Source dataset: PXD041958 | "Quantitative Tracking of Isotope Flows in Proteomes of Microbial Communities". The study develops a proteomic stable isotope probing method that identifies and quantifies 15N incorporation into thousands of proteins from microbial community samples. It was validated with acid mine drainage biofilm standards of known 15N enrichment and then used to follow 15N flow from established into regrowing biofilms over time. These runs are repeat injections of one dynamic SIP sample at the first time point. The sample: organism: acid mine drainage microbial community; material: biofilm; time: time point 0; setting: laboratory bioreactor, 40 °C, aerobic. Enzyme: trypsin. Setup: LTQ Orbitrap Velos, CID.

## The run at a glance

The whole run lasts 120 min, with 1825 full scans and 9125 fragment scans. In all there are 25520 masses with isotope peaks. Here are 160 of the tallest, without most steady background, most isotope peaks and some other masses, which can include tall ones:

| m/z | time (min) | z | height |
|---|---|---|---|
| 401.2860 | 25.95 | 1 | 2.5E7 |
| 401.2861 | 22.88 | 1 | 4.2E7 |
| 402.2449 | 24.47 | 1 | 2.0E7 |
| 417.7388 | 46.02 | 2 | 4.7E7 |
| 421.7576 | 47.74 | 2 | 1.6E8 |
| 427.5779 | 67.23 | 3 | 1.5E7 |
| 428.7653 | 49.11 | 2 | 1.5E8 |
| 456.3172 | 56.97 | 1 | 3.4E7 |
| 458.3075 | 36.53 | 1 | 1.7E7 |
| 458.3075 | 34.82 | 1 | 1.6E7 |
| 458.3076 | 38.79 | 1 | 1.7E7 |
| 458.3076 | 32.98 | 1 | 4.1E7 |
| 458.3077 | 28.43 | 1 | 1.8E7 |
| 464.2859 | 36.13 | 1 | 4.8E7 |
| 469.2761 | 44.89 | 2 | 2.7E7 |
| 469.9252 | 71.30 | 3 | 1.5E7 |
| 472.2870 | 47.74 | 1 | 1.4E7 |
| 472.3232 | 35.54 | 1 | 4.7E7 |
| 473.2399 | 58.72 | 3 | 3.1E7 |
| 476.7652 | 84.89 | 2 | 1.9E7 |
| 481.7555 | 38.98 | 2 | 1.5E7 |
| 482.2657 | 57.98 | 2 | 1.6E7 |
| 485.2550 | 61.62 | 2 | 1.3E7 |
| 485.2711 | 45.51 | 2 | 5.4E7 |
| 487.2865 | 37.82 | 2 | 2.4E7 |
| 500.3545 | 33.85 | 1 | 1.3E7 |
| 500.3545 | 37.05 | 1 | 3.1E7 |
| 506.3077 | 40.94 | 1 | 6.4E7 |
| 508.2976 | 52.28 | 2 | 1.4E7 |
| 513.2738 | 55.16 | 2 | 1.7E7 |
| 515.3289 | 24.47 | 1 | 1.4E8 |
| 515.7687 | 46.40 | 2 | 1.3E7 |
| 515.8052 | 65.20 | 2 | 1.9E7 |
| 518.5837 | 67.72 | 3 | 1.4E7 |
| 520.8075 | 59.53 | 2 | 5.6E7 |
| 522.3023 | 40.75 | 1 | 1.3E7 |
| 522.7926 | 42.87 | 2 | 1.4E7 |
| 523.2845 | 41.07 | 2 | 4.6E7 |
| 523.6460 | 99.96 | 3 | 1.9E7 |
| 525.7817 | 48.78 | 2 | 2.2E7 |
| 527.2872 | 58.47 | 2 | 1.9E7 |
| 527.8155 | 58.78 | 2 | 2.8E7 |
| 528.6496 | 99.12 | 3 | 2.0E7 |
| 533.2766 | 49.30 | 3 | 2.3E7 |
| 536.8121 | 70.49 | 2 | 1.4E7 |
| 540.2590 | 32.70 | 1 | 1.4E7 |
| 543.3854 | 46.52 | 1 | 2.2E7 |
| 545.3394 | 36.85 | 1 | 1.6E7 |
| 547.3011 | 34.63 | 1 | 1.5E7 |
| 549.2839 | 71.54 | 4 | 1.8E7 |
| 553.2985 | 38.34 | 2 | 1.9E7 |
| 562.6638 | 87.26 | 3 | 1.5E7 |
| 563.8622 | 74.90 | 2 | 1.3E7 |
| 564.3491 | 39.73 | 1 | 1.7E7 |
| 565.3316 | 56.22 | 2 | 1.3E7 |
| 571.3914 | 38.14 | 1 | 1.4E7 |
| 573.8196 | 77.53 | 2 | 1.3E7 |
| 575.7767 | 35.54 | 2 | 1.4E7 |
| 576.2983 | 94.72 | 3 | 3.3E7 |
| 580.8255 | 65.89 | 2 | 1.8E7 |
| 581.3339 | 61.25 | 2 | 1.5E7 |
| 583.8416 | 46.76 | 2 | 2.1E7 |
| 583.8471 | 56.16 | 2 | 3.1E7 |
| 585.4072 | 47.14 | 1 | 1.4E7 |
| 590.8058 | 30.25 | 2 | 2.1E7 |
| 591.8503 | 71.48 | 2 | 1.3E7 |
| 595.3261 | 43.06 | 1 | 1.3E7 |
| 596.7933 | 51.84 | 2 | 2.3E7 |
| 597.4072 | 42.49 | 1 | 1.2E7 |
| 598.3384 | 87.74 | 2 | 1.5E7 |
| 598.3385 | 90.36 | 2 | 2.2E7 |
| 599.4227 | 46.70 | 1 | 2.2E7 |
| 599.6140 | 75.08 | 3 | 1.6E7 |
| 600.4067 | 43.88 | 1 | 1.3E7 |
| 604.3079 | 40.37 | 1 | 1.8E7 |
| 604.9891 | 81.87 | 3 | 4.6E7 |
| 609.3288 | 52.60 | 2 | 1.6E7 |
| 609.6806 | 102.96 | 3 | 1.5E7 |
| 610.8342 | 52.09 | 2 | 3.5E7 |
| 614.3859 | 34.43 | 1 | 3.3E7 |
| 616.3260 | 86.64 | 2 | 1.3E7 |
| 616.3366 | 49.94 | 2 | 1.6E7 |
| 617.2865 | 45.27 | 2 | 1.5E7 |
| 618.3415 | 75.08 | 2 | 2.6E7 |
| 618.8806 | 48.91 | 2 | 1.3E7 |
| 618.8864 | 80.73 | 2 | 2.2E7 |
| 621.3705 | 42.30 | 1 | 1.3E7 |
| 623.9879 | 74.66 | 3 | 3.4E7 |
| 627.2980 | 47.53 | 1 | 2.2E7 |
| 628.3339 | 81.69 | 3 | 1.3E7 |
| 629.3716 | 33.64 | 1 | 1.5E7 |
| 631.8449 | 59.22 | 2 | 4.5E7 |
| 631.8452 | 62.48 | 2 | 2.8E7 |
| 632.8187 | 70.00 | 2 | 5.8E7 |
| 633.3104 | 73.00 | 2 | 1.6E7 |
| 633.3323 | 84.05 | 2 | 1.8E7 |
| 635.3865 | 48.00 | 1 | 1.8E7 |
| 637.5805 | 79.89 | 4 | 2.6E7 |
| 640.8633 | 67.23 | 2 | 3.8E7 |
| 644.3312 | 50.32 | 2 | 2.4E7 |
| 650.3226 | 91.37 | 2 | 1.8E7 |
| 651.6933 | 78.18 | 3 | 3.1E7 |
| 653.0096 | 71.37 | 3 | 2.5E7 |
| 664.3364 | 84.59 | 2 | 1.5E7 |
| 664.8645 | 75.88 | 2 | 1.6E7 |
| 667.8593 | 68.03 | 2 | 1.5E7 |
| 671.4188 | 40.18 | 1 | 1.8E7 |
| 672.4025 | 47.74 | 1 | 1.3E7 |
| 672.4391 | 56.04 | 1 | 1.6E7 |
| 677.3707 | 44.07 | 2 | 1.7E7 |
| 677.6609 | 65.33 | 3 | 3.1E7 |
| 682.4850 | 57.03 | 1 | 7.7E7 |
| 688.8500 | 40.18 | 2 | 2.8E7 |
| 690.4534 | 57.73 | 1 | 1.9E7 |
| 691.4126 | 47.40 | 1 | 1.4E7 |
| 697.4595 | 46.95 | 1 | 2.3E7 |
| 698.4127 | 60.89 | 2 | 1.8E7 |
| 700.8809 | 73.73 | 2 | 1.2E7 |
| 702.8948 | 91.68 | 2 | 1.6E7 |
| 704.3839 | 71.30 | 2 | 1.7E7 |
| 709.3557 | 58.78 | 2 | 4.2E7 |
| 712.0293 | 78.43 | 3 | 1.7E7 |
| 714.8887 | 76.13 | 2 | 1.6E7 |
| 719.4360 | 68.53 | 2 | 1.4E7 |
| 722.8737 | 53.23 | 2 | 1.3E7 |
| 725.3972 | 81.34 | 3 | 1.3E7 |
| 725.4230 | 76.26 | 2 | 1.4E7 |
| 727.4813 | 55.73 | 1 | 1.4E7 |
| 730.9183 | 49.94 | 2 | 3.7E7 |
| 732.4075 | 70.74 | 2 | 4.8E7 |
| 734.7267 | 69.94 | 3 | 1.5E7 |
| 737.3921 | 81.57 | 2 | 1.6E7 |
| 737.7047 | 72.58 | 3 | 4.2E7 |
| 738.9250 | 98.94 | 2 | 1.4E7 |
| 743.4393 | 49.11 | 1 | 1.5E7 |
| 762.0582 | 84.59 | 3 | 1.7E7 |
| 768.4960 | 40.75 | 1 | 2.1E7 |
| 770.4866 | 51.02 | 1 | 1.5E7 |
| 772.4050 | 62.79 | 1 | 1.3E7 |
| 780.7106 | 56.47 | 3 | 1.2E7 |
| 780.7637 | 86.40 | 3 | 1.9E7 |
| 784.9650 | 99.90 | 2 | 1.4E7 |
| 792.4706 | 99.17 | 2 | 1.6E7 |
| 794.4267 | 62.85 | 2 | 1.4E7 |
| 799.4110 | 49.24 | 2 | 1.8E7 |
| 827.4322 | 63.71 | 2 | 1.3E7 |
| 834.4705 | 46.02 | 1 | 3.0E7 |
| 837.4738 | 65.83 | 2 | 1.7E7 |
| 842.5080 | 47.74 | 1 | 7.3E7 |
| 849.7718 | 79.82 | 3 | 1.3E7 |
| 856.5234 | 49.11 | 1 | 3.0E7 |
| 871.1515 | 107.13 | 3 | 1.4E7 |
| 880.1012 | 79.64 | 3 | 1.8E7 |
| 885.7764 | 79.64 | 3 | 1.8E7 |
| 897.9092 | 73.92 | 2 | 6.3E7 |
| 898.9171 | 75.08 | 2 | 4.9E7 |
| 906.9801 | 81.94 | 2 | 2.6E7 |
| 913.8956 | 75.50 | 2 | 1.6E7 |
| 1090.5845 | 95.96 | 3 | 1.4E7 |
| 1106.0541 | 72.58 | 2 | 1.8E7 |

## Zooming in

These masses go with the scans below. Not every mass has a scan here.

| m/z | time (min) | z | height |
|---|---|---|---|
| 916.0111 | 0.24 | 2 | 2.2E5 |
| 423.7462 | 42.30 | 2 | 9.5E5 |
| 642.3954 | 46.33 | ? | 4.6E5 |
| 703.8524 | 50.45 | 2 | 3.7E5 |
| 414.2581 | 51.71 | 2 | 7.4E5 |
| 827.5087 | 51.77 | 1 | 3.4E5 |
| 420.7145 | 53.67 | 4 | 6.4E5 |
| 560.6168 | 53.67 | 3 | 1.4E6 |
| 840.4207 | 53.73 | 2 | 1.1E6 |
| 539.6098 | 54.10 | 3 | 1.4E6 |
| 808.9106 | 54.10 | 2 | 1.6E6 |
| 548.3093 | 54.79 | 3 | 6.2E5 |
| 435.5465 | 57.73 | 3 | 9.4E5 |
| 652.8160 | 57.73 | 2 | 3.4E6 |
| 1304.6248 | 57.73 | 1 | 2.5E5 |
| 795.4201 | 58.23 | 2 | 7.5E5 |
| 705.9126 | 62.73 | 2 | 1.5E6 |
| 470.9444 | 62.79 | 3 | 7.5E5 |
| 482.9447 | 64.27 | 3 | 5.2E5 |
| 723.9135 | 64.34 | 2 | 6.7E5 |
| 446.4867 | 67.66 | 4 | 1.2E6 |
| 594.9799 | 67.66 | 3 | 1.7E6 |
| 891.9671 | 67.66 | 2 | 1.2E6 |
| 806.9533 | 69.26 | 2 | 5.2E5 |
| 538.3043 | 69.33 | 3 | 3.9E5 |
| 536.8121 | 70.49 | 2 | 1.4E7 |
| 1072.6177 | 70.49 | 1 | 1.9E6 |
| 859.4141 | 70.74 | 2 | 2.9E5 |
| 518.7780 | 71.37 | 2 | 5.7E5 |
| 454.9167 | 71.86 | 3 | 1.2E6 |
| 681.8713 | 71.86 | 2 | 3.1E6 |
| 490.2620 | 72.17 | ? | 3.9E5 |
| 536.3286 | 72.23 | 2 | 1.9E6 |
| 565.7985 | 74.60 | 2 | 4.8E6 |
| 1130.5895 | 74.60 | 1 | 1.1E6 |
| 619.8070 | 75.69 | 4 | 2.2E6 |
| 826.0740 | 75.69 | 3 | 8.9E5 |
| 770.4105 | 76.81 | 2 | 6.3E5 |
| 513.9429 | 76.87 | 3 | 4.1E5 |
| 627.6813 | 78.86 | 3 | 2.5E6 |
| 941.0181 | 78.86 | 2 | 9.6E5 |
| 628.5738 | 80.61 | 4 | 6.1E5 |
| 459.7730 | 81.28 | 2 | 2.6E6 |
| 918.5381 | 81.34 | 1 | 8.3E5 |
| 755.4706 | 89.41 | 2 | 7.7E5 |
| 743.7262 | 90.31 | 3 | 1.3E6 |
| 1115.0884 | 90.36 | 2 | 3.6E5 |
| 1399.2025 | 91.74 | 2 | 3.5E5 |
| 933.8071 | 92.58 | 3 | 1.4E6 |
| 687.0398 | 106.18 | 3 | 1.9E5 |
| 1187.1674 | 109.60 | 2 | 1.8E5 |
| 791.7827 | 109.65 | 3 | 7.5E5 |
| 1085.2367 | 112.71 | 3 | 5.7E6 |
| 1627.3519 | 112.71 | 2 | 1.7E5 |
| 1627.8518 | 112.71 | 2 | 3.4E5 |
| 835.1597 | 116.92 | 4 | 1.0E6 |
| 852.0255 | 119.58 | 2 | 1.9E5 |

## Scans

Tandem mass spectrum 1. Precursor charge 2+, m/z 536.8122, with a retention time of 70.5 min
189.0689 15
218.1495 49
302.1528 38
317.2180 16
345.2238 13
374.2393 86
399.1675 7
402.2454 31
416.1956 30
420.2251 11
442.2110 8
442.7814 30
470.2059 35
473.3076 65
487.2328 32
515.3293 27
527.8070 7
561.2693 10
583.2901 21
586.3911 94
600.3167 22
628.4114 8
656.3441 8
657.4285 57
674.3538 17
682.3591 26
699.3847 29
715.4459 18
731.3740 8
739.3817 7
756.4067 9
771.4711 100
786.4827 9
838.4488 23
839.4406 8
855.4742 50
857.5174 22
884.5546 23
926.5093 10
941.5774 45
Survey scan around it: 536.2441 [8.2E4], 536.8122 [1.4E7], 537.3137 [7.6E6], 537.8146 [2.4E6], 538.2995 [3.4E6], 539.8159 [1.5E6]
Peak annotations:
218.15: y2
317.22: y3
374.24: y4
473.31: y5
586.39: y6
657.43: y7
771.47: y8
884.55: y9
442.78: y9²⁺
941.58: y10
189.07: b2
302.15: b3
416.20: b4
487.23: b5
600.32: b6
699.38: b7
756.41: b8
855.47: b9
926.51: b10
399.17: b4-NH3
470.21: b5-NH3
583.29: b6-NH3
682.36: b7-NH3
739.38: b8-NH3
838.45: b9-NH3
527.81: prec-H2O²⁺
Possible peptides:
1. MGLNALVGVAK: confident

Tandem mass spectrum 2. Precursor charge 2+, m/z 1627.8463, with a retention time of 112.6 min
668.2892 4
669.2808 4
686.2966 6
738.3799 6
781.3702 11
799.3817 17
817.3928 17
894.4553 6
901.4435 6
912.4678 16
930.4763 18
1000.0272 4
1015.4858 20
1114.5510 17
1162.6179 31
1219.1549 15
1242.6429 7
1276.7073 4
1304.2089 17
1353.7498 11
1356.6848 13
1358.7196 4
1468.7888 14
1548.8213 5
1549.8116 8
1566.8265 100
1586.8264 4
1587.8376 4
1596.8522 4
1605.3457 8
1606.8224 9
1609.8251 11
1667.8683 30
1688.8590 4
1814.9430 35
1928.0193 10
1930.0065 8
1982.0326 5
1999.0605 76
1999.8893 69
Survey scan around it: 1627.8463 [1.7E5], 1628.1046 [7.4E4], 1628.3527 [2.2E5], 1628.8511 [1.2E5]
Peak annotations:
738.38: y6
901.44: y7
1015.49: y8
1114.55: y9
1242.64: y10
1356.68: y11
1566.83: y13
1667.87: y14
1814.94: y15
1928.02: y16
1999.06: y17
1000.03: y17²⁺
1162.62: y20²⁺
1219.15: y21²⁺
1304.21: y23²⁺
1353.75: y24²⁺
1468.79: y26²⁺
817.39: b8
930.48: b9
1586.83: b15
1548.82: y13-H2O
1549.81: y13-NH3
1982.03: y17-NH3
686.30: b7-H2O
799.38: b8-H2O
912.47: b9-H2O
1587.84: b15 isotope
Possible peptides:
1. STETEVGIIPIDAIFTPINKVNYFVESTR isolated at M+1: confident

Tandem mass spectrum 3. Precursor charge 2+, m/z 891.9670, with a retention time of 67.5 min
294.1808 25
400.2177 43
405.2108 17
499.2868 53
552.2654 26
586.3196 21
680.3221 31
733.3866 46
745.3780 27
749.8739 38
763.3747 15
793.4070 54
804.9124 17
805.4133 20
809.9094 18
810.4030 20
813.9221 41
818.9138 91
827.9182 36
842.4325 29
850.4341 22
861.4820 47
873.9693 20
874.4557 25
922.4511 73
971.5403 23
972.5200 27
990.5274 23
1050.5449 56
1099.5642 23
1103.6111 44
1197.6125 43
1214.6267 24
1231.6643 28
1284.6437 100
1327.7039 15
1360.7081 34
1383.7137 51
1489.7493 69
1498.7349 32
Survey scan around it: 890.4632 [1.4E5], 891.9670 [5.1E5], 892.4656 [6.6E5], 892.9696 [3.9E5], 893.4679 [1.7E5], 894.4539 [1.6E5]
Peak annotations:
294.18: y2
552.27: y4
680.32: y5
793.41: y6
922.45: y7
1050.54: y8
1197.61: y9
1284.64: y10
1383.71: y11
1498.73: y12
749.87: y12²⁺
813.92: y13²⁺
842.43: y14²⁺
400.22: b4
499.29: b5
586.32: b6
733.39: b7
861.48: b8
990.53: b9
1103.61: b10
1231.66: b11
1360.71: b12
1489.75: b13
745.38: b13²⁺
818.91: b14²⁺
405.21: y3-H2O
804.91: y13-H2O²⁺
805.41: y13-NH3²⁺
972.52: b9-H2O
809.91: b14-H2O²⁺
810.40: b14-NH3²⁺
Possible peptides:
1. VGKDVSFKEIQEEFK: confident

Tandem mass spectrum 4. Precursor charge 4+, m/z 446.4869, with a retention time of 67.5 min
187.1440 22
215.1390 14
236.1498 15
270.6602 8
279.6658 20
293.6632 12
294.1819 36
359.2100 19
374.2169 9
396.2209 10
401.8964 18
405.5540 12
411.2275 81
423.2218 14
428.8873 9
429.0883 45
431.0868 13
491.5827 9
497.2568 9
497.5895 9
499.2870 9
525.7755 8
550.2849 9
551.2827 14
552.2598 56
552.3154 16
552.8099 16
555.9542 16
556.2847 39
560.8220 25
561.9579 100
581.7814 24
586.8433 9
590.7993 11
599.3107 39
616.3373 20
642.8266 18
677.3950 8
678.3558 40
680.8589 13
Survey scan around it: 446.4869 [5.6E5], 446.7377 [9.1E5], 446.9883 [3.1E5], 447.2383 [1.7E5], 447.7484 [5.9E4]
Peak annotations:
294.18: y2
423.22: y3
525.78: y8²⁺
599.31: y9²⁺
642.83: y10²⁺
428.89: y10³⁺
561.96: y14³⁺
499.29: b5
293.66: b6²⁺
616.34: b11²⁺
411.23: b11³⁺
680.86: b12²⁺
497.26: b13³⁺
590.80: y9-NH3²⁺
497.59: b13³⁺ isotope
Possible peptides:
1. VGKDVSFKEIQEEFK: confident

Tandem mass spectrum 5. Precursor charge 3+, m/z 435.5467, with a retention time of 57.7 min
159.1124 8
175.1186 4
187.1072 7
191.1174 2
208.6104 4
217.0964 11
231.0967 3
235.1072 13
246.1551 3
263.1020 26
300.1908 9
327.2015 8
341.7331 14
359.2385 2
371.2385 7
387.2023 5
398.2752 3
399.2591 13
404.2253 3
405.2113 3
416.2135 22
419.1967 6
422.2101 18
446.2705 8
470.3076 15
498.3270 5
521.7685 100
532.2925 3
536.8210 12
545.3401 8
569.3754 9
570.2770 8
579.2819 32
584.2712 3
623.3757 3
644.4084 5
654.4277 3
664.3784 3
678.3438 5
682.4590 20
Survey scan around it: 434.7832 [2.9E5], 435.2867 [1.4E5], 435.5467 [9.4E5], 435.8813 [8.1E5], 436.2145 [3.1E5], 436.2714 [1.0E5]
Peak annotations:
416.21: y4
208.61: y4²⁺
678.34: y6
521.77: y10²⁺
579.28: y11²⁺
263.10: b2
570.28: y11-H2O²⁺
235.11: a2
Possible peptides:
1. FDGIGHYVPGDK: probable

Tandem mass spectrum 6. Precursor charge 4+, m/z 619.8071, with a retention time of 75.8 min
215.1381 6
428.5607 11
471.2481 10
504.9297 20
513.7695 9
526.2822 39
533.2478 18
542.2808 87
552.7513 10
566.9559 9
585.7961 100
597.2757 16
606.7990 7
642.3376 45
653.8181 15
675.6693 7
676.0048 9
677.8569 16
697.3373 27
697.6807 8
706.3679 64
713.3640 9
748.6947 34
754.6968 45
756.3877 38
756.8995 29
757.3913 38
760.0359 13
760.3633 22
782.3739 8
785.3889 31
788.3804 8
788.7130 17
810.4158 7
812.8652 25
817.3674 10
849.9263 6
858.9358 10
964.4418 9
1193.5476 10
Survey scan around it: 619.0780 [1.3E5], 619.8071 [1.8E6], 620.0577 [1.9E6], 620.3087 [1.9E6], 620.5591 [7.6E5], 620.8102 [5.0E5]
Peak annotations:
513.77: y9²⁺
542.28: y10²⁺
585.80: y11²⁺
642.34: y12²⁺
428.56: y12³⁺
677.86: y13²⁺
706.37: y14²⁺
471.25: y14³⁺
504.93: y15³⁺
858.94: y17²⁺
754.70: y22³⁺
788.38: y23³⁺
215.14: b2
817.37: b8
964.44: b9
1193.55: b12
849.93: y17-H2O²⁺
788.71: y23³⁺ isotope
Possible peptides:
1. ITDGPFQ[+0.9840]GFTGAISGVDSEHGKVR: probable

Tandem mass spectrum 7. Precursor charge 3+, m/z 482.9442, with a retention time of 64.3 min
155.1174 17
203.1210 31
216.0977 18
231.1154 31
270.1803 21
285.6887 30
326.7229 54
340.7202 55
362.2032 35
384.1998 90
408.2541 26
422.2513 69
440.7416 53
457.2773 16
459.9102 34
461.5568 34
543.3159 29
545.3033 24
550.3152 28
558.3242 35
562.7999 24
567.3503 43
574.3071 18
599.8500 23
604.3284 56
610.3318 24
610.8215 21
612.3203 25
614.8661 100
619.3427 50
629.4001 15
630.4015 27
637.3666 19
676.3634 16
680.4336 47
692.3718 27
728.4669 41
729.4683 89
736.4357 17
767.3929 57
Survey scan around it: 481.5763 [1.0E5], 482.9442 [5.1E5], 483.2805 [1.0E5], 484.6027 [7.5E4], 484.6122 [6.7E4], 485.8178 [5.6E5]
Peak annotations:
362.20: y3
604.33: y5
767.39: y6
384.20: y6²⁺
440.74: y7²⁺
610.33: y10²⁺
567.35: b5
680.43: b6
340.72: b6²⁺
422.25: b7²⁺
543.32: b9²⁺
457.28: y4-H2O
216.10: internal SQ
Possible peptides:
1. VKEPILYEISQK: probable

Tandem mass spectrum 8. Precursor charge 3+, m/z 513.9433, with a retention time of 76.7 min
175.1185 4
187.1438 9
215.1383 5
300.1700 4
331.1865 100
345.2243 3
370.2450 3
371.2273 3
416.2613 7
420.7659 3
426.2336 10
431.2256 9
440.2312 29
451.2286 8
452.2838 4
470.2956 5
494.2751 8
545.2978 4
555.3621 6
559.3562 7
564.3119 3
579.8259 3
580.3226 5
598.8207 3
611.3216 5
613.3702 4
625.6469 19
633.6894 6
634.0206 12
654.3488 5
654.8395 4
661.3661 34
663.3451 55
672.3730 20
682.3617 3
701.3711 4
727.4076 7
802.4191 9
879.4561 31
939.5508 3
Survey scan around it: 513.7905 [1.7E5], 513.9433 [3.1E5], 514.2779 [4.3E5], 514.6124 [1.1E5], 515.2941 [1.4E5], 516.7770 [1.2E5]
Peak annotations:
175.12: y1
451.23: y3
564.31: y4
661.37: y5
331.19: y5²⁺
598.82: y10²⁺
663.35: y11²⁺
215.14: b2
879.46: b8
440.23: b8²⁺
545.30: b10²⁺
431.23: b8-H2O²⁺
187.14: a2
Possible peptides:
1. TLEQ[+0.9840]HLGVPLFER: probable

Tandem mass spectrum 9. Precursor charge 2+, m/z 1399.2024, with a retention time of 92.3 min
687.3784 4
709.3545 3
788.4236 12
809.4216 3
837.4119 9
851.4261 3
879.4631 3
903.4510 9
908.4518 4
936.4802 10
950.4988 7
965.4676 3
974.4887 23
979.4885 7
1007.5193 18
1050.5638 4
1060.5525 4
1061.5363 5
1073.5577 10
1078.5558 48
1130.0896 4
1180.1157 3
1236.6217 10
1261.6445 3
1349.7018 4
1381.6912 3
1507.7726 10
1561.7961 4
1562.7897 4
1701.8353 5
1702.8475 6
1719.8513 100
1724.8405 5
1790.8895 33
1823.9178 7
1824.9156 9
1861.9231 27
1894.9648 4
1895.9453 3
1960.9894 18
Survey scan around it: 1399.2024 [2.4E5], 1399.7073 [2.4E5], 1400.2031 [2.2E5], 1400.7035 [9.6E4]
Peak annotations:
687.38: y6
788.42: y7
903.45: y8
974.49: y9
1073.56: y10
1236.62: y11
1349.70: y12
1507.77: y14
1719.85: y16
1790.89: y17
1861.92: y18
1960.99: y19
1130.09: y22²⁺
837.41: b7
936.48: b8
1007.52: b9
1078.56: b10
1561.80: b15
1724.84: b16
1823.92: b17
1894.96: b18
1701.84: y16-H2O
851.43: y16-H2O²⁺
1060.55: b10-H2O
1061.54: b10-NH3
809.42: a7
1050.56: a10
1562.79: b15 isotope
1702.85: y16-H2O isotope
1824.92: b17 isotope
Possible peptides:
1. FEYVQGIVAAPDGTLYVADTGNDLIR: confident

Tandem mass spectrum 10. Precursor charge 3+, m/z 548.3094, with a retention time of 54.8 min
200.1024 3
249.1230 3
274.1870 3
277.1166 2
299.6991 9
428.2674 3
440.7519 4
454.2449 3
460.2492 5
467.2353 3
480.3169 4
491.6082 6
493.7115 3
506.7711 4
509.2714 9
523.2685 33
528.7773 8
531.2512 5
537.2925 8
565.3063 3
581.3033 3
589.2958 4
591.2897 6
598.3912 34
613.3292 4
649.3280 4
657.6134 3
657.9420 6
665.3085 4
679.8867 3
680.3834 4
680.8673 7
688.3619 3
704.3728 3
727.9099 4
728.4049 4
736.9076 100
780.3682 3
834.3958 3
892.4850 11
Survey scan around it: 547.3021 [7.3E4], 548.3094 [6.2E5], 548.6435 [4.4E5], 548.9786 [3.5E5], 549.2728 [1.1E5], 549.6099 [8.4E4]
Peak annotations:
598.39: y6
299.70: y6²⁺
428.27: y8²⁺
679.89: y12²⁺
736.91: y13²⁺
491.61: y13³⁺
523.27: b9²⁺
680.38: y12²⁺ isotope
Possible peptides:
1. AVNQFVEKEPGVVVK: likely

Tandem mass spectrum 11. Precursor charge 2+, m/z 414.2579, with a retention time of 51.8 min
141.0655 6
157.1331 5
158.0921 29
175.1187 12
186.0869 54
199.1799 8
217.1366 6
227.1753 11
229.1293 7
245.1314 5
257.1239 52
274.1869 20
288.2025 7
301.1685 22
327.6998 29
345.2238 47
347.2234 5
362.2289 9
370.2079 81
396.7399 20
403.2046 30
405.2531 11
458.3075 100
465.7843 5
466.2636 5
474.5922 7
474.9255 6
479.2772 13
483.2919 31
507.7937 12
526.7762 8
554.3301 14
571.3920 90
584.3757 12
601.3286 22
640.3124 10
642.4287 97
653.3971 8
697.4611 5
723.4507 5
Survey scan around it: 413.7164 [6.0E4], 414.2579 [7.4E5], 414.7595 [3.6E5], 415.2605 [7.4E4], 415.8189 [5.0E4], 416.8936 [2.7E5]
Peak annotations:
175.12: y1
274.19: y2
345.22: y3
458.31: y4
571.39: y5
642.43: y6
186.09: b2
257.12: b3
370.21: b4
483.29: b5
554.33: b6
653.40: b7
466.26: b5-NH3
158.09: a2
229.13: a3
405.25: prec-H2O²⁺
199.18: internal LL-CO
227.18: internal LL
Possible peptides:
1. NAALLAVR: confident

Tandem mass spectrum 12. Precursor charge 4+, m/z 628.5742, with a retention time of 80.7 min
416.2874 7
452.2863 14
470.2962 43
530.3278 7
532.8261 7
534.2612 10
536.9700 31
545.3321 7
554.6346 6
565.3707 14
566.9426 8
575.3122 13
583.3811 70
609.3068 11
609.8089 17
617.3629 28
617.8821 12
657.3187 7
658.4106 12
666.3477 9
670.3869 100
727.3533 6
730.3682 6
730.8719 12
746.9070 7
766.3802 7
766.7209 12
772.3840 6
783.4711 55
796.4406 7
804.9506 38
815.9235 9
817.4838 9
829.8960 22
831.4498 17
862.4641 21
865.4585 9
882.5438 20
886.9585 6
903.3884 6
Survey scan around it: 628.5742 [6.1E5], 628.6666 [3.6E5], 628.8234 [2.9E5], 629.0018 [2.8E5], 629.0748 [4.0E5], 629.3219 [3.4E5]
Peak annotations:
804.95: y14²⁺
536.97: y14³⁺
862.46: y15²⁺
575.31: y15³⁺
766.38: y21³⁺
657.32: b7
903.39: b9
796.44: y14-NH3²⁺
766.72: y21³⁺ isotope
Possible peptides:
1. TLAENAGMDPINTLISLKSEHEK: possible

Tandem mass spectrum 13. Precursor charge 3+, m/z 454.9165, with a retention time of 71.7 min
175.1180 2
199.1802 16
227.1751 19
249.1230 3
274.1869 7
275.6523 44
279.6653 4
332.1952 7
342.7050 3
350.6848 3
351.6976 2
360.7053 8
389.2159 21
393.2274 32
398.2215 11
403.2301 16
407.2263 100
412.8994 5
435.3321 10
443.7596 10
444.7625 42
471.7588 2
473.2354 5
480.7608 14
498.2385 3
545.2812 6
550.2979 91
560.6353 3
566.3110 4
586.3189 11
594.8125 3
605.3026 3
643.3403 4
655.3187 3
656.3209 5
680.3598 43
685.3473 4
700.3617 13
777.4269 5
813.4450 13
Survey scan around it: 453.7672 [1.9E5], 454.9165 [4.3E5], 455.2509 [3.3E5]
Peak annotations:
175.12: y1
274.19: y2
403.23: y3
550.30: y4
275.65: y4²⁺
332.20: y5²⁺
360.71: y6²⁺
777.43: y7
389.22: y7²⁺
473.24: b5
586.32: b6
643.34: b7
700.36: b8
350.68: b8²⁺
813.45: b9
407.23: b9²⁺
480.76: b10²⁺
545.28: b11²⁺
594.81: b12²⁺
351.70: y6-H2O²⁺
398.22: b9-H2O²⁺
471.76: b10-H2O²⁺
Possible peptides:
1. KAGDTLGGIFEVR: confident

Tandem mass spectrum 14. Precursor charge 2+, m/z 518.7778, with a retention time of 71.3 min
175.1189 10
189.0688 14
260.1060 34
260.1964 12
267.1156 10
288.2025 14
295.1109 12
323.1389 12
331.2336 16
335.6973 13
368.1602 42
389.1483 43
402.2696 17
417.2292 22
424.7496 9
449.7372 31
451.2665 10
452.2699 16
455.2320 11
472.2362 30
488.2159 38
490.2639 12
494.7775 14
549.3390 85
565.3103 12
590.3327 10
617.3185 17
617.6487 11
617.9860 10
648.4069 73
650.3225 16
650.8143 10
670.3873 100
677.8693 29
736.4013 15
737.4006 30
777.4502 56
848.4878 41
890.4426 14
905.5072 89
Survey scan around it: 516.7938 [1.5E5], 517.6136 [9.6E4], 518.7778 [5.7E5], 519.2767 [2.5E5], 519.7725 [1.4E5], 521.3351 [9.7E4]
Peak annotations:
260.20: y2
331.23: y3
402.27: y4
549.34: y5
648.41: y6
777.45: y7
848.49: y8
424.75: y8²⁺
905.51: y9
189.07: b2
260.11: b3
389.15: b4
488.22: b5
890.44: b9
Possible peptides:
1. MGAEVFAALK: confident

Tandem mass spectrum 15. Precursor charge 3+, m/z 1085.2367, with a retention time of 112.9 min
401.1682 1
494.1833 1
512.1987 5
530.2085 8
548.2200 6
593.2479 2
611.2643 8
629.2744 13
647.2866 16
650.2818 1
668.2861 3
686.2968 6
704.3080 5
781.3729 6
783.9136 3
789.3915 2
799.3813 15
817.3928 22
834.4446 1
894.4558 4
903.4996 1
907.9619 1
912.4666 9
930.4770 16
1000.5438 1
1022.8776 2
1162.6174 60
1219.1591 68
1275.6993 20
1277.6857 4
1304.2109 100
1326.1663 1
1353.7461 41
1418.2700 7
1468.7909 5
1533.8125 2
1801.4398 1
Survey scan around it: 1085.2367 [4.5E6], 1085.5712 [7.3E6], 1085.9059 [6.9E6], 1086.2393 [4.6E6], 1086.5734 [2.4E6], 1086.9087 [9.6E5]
Peak annotations:
783.91: y13²⁺
834.44: y14²⁺
1162.62: y20²⁺
1219.16: y21²⁺
1275.70: y22²⁺
1304.21: y23²⁺
1353.75: y24²⁺
1418.27: y25²⁺
1468.79: y26²⁺
548.22: b5
647.29: b6
704.31: b7
817.39: b8
930.48: b9
401.17: b4-H2O
530.21: b5-H2O
629.27: b6-H2O
686.30: b7-H2O
799.38: b8-H2O
912.47: b9-H2O
Possible peptides:
1. STETEVGIIPIDAIFTPINKVNYFVESTR: probable

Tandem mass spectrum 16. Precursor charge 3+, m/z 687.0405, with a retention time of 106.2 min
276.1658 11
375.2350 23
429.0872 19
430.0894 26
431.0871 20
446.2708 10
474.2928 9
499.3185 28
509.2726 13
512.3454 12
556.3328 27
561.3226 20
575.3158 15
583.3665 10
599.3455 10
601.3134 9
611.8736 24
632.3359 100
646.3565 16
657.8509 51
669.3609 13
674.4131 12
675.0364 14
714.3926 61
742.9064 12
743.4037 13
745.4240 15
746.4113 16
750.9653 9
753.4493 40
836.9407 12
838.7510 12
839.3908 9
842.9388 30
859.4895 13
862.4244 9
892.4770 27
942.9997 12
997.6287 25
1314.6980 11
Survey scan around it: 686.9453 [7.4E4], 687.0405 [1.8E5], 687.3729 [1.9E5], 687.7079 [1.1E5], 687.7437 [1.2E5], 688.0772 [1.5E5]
Peak annotations:
276.17: y2
375.24: y3
446.27: y4
575.32: y5
632.34: y6
745.42: y7
599.35: y11²⁺
646.36: b7
862.42: b9
1314.70: b13
892.48: y17-H2O²⁺
Possible peptides:
1. GLSFGALSEPEILLGEAVTR: probable

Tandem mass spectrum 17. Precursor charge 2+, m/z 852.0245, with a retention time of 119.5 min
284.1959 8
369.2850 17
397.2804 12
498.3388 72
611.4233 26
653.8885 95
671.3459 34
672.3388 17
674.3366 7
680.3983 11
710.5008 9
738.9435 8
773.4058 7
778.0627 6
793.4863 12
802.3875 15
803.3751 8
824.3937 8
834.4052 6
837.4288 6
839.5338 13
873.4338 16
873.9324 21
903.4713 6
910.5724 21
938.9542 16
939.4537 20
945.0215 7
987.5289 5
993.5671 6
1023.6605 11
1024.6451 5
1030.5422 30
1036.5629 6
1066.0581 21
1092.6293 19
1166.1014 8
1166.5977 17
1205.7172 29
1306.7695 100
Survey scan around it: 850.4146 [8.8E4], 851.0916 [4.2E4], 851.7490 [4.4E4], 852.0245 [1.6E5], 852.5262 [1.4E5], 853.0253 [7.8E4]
Peak annotations:
498.34: y4
611.42: y5
710.50: y6
839.53: y7
910.57: y8
1023.66: y9
1306.77: y12
653.89: y12²⁺
738.94: y14²⁺
284.20: b3
397.28: b4
680.40: b7
793.49: b8
993.57: b10
1092.63: b11
1205.72: b12
369.29: a4
Possible peptides:
1. LLGLPGEIAEVIPLLR: confident

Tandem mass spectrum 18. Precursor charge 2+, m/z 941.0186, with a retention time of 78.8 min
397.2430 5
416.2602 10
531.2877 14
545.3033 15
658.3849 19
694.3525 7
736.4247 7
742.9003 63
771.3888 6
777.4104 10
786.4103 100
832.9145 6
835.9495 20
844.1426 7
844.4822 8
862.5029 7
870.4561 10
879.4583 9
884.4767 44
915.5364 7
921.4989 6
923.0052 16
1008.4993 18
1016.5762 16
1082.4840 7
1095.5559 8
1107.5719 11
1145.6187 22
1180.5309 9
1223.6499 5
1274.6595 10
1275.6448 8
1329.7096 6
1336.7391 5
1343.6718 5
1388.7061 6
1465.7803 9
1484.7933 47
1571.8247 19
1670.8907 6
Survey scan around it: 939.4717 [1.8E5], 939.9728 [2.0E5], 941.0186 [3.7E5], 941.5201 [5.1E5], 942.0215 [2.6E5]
Peak annotations:
416.26: y3
545.30: y4
658.38: y5
915.54: y7
1016.58: y8
1145.62: y9
1274.66: y10
1484.79: y12
742.90: y12²⁺
1571.82: y13
786.41: y13²⁺
1670.89: y14
835.95: y14²⁺
884.48: y15²⁺
397.24: b4
736.42: b7
1095.56: b10
1223.65: b11
1336.74: b12
1465.78: b13
777.41: y13-H2O²⁺
Possible peptides:
1. LPVSPLEETEKLEQLR: confident

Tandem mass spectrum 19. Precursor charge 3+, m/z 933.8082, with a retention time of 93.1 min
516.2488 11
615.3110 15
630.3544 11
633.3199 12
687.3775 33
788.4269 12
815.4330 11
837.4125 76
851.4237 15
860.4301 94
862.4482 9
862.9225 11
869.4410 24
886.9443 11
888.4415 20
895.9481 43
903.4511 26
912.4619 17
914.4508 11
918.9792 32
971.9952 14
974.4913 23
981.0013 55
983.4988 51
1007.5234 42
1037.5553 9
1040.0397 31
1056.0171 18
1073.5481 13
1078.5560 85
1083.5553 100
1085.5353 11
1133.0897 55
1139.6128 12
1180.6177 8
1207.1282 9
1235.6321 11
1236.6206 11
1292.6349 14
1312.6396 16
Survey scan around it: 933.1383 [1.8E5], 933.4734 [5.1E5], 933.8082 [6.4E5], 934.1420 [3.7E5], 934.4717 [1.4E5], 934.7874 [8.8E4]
Peak annotations:
630.35: y5
687.38: y6
788.43: y7
903.45: y8
974.49: y9
1073.55: y10
1236.62: y11
860.43: y16²⁺
895.95: y17²⁺
981.00: y19²⁺
837.41: b7
1007.52: b9
1078.56: b10
851.42: y16-H2O²⁺
886.94: y17-H2O²⁺
972.00: y19-H2O²⁺
Possible peptides:
1. FEYVQGIVAAPDGTLYVADTGNDLIR isolated at M+2: probable

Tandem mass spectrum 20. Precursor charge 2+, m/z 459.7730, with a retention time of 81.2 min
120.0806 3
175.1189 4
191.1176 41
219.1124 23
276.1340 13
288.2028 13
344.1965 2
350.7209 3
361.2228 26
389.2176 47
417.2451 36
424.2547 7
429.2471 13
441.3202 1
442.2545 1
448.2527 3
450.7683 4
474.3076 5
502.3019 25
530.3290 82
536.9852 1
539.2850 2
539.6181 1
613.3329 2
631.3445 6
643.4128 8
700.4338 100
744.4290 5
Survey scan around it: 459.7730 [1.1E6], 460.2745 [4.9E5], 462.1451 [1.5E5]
Peak annotations:
175.12: y1
288.20: y2
417.25: y3
530.33: y4
643.41: y5
700.43: y6
350.72: y6²⁺
424.25: y7²⁺
219.11: b2
276.13: b3
389.22: b4
502.30: b5
631.34: b6
744.43: b7
613.33: b6-H2O
191.12: a2
361.22: a4
474.31: a5
450.77: prec-H2O²⁺
120.08: Imm-F
Possible peptides:
1. AFGLLELR: confident

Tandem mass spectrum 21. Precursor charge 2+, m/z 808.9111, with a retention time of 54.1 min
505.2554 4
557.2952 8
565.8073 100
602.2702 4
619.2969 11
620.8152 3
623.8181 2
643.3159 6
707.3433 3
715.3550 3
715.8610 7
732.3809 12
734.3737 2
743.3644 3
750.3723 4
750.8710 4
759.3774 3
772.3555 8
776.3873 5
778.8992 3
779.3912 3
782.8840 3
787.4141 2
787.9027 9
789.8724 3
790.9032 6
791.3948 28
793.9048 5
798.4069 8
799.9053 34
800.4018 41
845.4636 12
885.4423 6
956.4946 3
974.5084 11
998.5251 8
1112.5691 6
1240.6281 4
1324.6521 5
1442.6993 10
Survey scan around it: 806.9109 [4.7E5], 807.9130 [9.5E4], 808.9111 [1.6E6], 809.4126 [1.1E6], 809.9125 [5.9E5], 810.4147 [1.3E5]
Peak annotations:
505.26: y4
619.30: y5
732.38: y6
845.46: y7
974.51: y8
565.81: y9²⁺
715.86: y12²⁺
759.38: y13²⁺
643.32: b6
772.36: b7
885.44: b8
998.53: b9
1112.57: b10
1240.63: b11
620.82: b11²⁺
1442.70: b13
602.27: y5-NH3
715.36: y6-NH3
956.49: y8-H2O
557.30: y9-NH3²⁺
707.34: y12-NH3²⁺
750.37: y13-H2O²⁺
750.87: y13-NH3²⁺
799.91: prec-H2O²⁺
800.40: prec-NH3²⁺
Possible peptides:
1. VSGQDREILNQMAR: confident

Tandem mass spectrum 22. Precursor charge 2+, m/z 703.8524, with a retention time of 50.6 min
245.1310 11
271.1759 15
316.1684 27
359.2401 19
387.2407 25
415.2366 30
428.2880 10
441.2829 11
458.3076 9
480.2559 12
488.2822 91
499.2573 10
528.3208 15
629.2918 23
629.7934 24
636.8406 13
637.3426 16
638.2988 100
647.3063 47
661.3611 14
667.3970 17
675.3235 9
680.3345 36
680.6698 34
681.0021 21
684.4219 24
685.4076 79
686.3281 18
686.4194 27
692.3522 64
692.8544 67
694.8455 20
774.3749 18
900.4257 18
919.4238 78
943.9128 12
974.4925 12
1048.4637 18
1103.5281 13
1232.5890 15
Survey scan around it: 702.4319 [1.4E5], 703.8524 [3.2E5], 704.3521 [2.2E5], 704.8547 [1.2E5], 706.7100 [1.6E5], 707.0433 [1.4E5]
Peak annotations:
359.24: y3
488.28: y4
774.37: y8
974.49: y10
1103.53: y11
919.42: b9
1048.46: b10
1232.59: b12
271.18: y2-NH3
694.85: prec-H2O²⁺
Possible peptides:
1. FRESLGGGDEALR: confident

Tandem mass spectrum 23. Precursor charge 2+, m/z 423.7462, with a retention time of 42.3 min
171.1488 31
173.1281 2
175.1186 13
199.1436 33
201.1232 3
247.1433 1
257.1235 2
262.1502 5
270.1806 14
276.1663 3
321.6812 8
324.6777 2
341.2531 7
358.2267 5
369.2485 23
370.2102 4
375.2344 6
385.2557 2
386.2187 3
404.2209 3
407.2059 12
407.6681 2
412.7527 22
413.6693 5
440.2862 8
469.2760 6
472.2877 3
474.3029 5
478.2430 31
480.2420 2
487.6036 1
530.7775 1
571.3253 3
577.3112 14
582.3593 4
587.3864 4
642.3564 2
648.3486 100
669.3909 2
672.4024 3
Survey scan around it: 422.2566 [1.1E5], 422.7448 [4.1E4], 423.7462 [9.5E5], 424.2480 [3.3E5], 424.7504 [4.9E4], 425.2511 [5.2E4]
Peak annotations:
175.12: y1
276.17: y2
407.21: y3
478.24: y4
577.31: y5
648.35: y6
324.68: y6²⁺
199.14: b2
270.18: b3
369.25: b4
440.29: b5
571.33: b6
171.15: a2
341.25: a4
Possible peptides:
1. VVAVAMTR: confident

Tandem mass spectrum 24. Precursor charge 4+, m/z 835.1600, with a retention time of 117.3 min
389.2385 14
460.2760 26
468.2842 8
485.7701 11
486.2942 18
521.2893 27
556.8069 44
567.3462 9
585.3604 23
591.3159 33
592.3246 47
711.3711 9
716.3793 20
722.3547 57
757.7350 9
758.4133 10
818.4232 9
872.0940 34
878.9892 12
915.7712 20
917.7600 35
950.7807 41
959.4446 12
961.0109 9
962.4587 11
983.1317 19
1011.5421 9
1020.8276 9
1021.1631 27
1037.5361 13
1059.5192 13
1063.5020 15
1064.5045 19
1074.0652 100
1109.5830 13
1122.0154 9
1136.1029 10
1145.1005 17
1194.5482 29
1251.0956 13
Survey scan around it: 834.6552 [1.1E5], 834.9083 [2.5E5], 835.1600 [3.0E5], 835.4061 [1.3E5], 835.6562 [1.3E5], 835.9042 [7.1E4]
Peak annotations: -
Possible peptides: no reliable match

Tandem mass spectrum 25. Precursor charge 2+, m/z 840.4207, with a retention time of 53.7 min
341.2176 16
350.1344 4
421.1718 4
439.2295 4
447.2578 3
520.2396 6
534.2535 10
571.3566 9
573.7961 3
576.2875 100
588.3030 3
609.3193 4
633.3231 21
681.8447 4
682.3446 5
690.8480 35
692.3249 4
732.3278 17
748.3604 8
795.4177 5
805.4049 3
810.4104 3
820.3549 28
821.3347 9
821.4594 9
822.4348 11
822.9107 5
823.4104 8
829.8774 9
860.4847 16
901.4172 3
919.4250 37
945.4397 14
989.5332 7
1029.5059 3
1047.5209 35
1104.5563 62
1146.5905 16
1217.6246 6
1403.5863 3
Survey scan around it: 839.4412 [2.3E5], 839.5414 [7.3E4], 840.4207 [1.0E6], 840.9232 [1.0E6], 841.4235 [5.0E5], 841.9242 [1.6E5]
Peak annotations:
439.23: y3
576.29: y4
820.35: y6
919.43: y7
1047.52: y8
1146.59: y9
573.80: y9²⁺
1217.62: y10
609.32: y10²⁺
690.85: y11²⁺
748.36: y12²⁺
534.25: b5
633.32: b6
860.48: b8
989.53: b9
1104.56: b10
901.42: y7-H2O
1029.51: y8-H2O
681.84: y11-H2O²⁺
350.13: internal ADY
421.17: internal ADYA
682.34: y11-H2O²⁺ isotope
Possible peptides:
1. LADYAVKVEDHYTR: confident

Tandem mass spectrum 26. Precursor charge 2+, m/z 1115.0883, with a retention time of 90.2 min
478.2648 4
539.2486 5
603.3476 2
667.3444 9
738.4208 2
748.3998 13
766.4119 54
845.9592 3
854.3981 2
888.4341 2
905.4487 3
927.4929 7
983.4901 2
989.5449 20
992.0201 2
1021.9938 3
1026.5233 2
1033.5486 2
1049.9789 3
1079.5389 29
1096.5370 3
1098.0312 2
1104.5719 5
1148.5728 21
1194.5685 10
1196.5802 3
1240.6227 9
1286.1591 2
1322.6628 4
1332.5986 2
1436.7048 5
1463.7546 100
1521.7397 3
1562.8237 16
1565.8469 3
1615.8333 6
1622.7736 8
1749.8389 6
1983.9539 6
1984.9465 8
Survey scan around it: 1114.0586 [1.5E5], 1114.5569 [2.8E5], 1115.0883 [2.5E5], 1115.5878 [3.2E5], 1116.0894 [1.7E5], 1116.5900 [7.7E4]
Peak annotations:
603.35: y5
989.54: y9
1104.57: y10
1463.75: y13
1562.82: y14
845.96: y15²⁺
927.49: y16²⁺
992.02: y17²⁺
539.25: b4
667.34: b5
766.41: b6
1026.52: b8
1240.62: b10
748.40: b6-H2O
738.42: a6
Possible peptides:
1. FVEYKVPYVDGMVVLDTVR: confident

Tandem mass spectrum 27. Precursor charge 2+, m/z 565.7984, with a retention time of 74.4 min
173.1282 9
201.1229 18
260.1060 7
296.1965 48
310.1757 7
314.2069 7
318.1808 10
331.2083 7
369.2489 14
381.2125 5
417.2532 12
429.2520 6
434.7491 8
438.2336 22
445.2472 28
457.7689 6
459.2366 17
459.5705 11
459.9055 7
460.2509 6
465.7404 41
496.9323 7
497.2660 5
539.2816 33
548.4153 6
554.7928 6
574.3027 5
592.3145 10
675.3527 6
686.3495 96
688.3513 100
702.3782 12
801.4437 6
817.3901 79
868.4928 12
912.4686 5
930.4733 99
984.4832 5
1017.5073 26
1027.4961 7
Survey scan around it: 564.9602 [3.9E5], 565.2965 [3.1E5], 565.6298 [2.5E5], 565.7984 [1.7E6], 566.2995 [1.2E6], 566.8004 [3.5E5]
Peak annotations:
310.18: y2
381.21: y3
438.23: y4
539.28: y5
686.35: y6
817.39: y7
930.47: y8
465.74: y8²⁺
1017.51: y9
201.12: b2
314.21: b3
445.25: b4
592.31: b5
984.48: b9
912.47: y8-H2O
296.20: b3-H2O
574.30: b5-H2O
675.35: b6-H2O
173.13: a2
417.25: a4
Possible peptides:
1. ISLMFTGAYK: confident

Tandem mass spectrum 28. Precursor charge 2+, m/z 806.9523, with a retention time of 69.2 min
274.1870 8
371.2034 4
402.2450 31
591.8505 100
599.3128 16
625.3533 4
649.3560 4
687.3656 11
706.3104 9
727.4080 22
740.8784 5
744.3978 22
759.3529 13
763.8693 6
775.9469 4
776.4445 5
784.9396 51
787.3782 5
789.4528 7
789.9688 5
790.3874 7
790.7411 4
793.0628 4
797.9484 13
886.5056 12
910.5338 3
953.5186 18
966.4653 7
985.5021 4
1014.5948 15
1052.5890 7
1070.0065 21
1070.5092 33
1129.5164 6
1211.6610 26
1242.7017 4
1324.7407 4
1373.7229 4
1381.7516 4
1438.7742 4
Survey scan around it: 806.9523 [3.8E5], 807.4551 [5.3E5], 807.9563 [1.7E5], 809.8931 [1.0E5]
Peak annotations:
402.25: y4
727.41: y7
591.85: y11²⁺
649.36: y12²⁺
886.51: b8
1211.66: b11
1324.74: b12
1381.75: b13
1438.77: b14
953.52: y9-NH3
1052.59: y10-NH3
625.35: b6-H2O
797.95: prec-H2O²⁺
Possible peptides:
1. TLTDLVSRPVEIGGR: probable

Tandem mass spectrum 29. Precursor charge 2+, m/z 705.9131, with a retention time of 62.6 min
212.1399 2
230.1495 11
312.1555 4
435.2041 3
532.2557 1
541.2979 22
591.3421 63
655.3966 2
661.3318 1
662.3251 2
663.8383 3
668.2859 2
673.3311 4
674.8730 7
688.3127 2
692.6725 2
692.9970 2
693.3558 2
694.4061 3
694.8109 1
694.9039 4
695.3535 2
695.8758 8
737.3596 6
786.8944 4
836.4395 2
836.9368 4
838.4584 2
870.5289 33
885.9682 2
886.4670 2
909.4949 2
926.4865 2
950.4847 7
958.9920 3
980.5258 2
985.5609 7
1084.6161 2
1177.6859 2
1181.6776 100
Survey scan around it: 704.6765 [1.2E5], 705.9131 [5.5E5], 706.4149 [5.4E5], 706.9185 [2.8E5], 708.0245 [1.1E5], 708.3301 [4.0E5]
Peak annotations:
870.53: y8
985.56: y9
1084.62: y10
1181.68: y11
591.34: y11²⁺
655.40: y12²⁺
230.15: b2
541.30: b5
1177.69: b11
212.14: b2-H2O
312.16: internal PVD
Possible peptides:
1. TKPVDPELLALSK: confident

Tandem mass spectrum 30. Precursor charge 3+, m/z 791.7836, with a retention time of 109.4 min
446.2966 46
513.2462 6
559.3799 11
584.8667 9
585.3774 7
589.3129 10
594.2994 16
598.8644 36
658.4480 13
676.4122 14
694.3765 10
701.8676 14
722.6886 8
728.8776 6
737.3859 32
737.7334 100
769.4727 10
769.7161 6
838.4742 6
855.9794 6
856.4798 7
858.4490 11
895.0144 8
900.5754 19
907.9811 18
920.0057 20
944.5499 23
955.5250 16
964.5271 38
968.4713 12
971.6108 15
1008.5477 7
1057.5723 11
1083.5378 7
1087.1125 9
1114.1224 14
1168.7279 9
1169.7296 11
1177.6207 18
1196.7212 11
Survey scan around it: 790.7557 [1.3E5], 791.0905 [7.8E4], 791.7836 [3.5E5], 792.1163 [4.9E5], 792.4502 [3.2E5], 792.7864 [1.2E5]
Peak annotations:
446.30: y4
559.38: y5
658.45: y6
900.58: y8
971.61: y9
1196.72: y12
598.86: y12²⁺
838.47: y16²⁺
895.01: y17²⁺
944.55: y18²⁺
1087.11: y21²⁺
1177.62: b11
589.31: b11²⁺
701.87: b14²⁺
737.39: b15²⁺
858.45: b17²⁺
907.98: b18²⁺
964.53: b19²⁺
1057.57: b21²⁺
1114.12: b22²⁺
769.47: y7-H2O
728.88: b15-NH3²⁺
955.53: b19-H2O²⁺
Possible peptides:
1. ISDGIVIDHINPGAALEVLSVLK: confident

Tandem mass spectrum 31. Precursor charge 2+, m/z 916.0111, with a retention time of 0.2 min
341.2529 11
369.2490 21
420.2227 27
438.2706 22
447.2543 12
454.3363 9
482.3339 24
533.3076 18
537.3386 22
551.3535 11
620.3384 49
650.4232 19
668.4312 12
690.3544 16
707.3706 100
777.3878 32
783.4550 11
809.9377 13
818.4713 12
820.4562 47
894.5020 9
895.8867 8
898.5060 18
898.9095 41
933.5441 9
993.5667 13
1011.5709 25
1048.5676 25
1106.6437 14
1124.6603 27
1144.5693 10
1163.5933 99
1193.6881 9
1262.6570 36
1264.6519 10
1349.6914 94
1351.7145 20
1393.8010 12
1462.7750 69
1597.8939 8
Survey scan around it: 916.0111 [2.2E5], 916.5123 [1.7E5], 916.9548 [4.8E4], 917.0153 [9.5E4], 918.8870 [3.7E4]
Peak annotations:
420.22: y3
533.31: y4
620.34: y5
707.37: y6
820.46: y7
933.54: y8
1048.57: y9
1163.59: y10
1262.66: y11
1349.69: y12
1462.78: y13
809.94: y15²⁺
369.25: b4
482.33: b5
668.43: b7
783.46: b8
1011.57: b10
1124.66: b11
1597.89: b15
551.35: b6-H2O
650.42: b7-H2O
993.57: b10-H2O
1106.64: b11-H2O
1193.69: b12-H2O
1393.80: b14-H2O
341.25: a4
454.34: a5
Possible peptides:
1. IVGVLSVDDIISSLWSK: confident

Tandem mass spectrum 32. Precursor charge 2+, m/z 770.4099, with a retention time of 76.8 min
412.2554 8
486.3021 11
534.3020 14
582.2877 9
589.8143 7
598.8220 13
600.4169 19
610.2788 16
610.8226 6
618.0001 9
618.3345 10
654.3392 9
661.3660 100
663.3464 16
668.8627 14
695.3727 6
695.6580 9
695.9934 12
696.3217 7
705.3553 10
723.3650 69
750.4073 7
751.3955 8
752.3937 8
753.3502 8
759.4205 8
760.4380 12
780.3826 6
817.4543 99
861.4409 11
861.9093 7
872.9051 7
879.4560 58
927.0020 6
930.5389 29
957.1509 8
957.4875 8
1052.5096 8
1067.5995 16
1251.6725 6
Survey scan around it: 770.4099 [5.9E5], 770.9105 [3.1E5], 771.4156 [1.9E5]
The same neutral mass as scan 8, at another charge and at about the same time. Shared peaks include scan 8's b8, y5, y10²⁺ and y11²⁺.
Peak annotations:
661.37: y5
760.44: y6
817.45: y7
930.54: y8
1067.60: y9
534.30: y9²⁺
598.82: y10²⁺
663.35: y11²⁺
610.28: b5
723.37: b6
780.38: b7
879.46: b8
589.81: y10-H2O²⁺
654.34: y11-H2O²⁺
705.36: b6-H2O
861.44: b8-H2O
582.29: a5
695.37: a6
752.39: a7
Possible peptides:
1. TLEQ[+0.9840]HLGVPLFER: confident

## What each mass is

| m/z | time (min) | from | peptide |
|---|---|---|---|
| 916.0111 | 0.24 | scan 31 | IVGVLSVDDIISSLWSK |
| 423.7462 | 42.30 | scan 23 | VVAVAMTR |
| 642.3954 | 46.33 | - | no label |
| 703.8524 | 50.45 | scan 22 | FRESLGGGDEALR |
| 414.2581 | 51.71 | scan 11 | NAALLAVR |
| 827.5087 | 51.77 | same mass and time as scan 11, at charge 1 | NAALLAVR |
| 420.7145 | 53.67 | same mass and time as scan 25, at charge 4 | LADYAVKVEDHYTR |
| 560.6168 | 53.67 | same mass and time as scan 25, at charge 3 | LADYAVKVEDHYTR |
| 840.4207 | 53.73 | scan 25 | LADYAVKVEDHYTR |
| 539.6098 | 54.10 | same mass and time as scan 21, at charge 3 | VSGQDREILNQMAR |
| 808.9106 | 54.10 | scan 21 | VSGQDREILNQMAR |
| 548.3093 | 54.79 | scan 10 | AVNQFVEKEPGVVVK (uncertain) |
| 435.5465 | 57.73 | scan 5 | FDGIGHYVPGDK |
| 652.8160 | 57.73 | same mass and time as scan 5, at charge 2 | FDGIGHYVPGDK |
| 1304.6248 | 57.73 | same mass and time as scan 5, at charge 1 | FDGIGHYVPGDK |
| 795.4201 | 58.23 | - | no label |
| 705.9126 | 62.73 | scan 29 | TKPVDPELLALSK |
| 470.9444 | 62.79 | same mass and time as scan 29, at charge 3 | TKPVDPELLALSK |
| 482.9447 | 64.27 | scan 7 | VKEPILYEISQK |
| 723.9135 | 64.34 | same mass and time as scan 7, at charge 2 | VKEPILYEISQK |
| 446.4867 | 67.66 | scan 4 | VGKDVSFKEIQEEFK |
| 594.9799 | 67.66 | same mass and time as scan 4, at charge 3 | VGKDVSFKEIQEEFK |
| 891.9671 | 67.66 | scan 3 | VGKDVSFKEIQEEFK |
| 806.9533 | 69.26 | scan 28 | TLTDLVSRPVEIGGR |
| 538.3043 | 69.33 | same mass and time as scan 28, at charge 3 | TLTDLVSRPVEIGGR |
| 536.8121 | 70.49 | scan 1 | MGLNALVGVAK |
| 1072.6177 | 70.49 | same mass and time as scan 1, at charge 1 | MGLNALVGVAK |
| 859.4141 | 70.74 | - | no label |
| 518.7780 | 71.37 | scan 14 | MGAEVFAALK |
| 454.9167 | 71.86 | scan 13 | KAGDTLGGIFEVR |
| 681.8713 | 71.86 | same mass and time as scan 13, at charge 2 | KAGDTLGGIFEVR |
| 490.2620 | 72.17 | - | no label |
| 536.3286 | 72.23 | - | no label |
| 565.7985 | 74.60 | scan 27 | ISLMFTGAYK |
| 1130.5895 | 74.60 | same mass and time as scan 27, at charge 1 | ISLMFTGAYK |
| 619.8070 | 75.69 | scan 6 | ITDGPFQ[+0.9840]GFTGAISGVDSEHGKVR |
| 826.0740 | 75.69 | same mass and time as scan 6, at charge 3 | ITDGPFQ[+0.9840]GFTGAISGVDSEHGKVR |
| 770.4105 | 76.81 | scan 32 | TLEQ[+0.9840]HLGVPLFER |
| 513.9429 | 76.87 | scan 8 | TLEQ[+0.9840]HLGVPLFER |
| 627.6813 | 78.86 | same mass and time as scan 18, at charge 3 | LPVSPLEETEKLEQLR |
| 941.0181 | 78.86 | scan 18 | LPVSPLEETEKLEQLR |
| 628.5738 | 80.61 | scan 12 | TLAENAGMDPINTLISLKSEHEK (uncertain) |
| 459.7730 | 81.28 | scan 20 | AFGLLELR |
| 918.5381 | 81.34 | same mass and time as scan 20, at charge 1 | AFGLLELR |
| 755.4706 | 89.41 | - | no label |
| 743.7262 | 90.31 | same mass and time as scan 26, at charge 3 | FVEYKVPYVDGMVVLDTVR |
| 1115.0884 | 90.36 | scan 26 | FVEYKVPYVDGMVVLDTVR |
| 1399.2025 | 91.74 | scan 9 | FEYVQGIVAAPDGTLYVADTGNDLIR |
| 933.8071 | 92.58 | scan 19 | FEYVQGIVAAPDGTLYVADTGNDLIR isolated at M+2 |
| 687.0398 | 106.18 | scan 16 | GLSFGALSEPEILLGEAVTR |
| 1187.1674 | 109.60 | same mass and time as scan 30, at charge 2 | ISDGIVIDHINPGAALEVLSVLK |
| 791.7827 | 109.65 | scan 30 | ISDGIVIDHINPGAALEVLSVLK |
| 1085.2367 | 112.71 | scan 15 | STETEVGIIPIDAIFTPINKVNYFVESTR |
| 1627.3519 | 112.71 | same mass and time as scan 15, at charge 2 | STETEVGIIPIDAIFTPINKVNYFVESTR |
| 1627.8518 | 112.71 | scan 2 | STETEVGIIPIDAIFTPINKVNYFVESTR isolated at M+1 |
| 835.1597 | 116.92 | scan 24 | no label |
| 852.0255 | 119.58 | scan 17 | LLGLPGEIAEVIPLLR |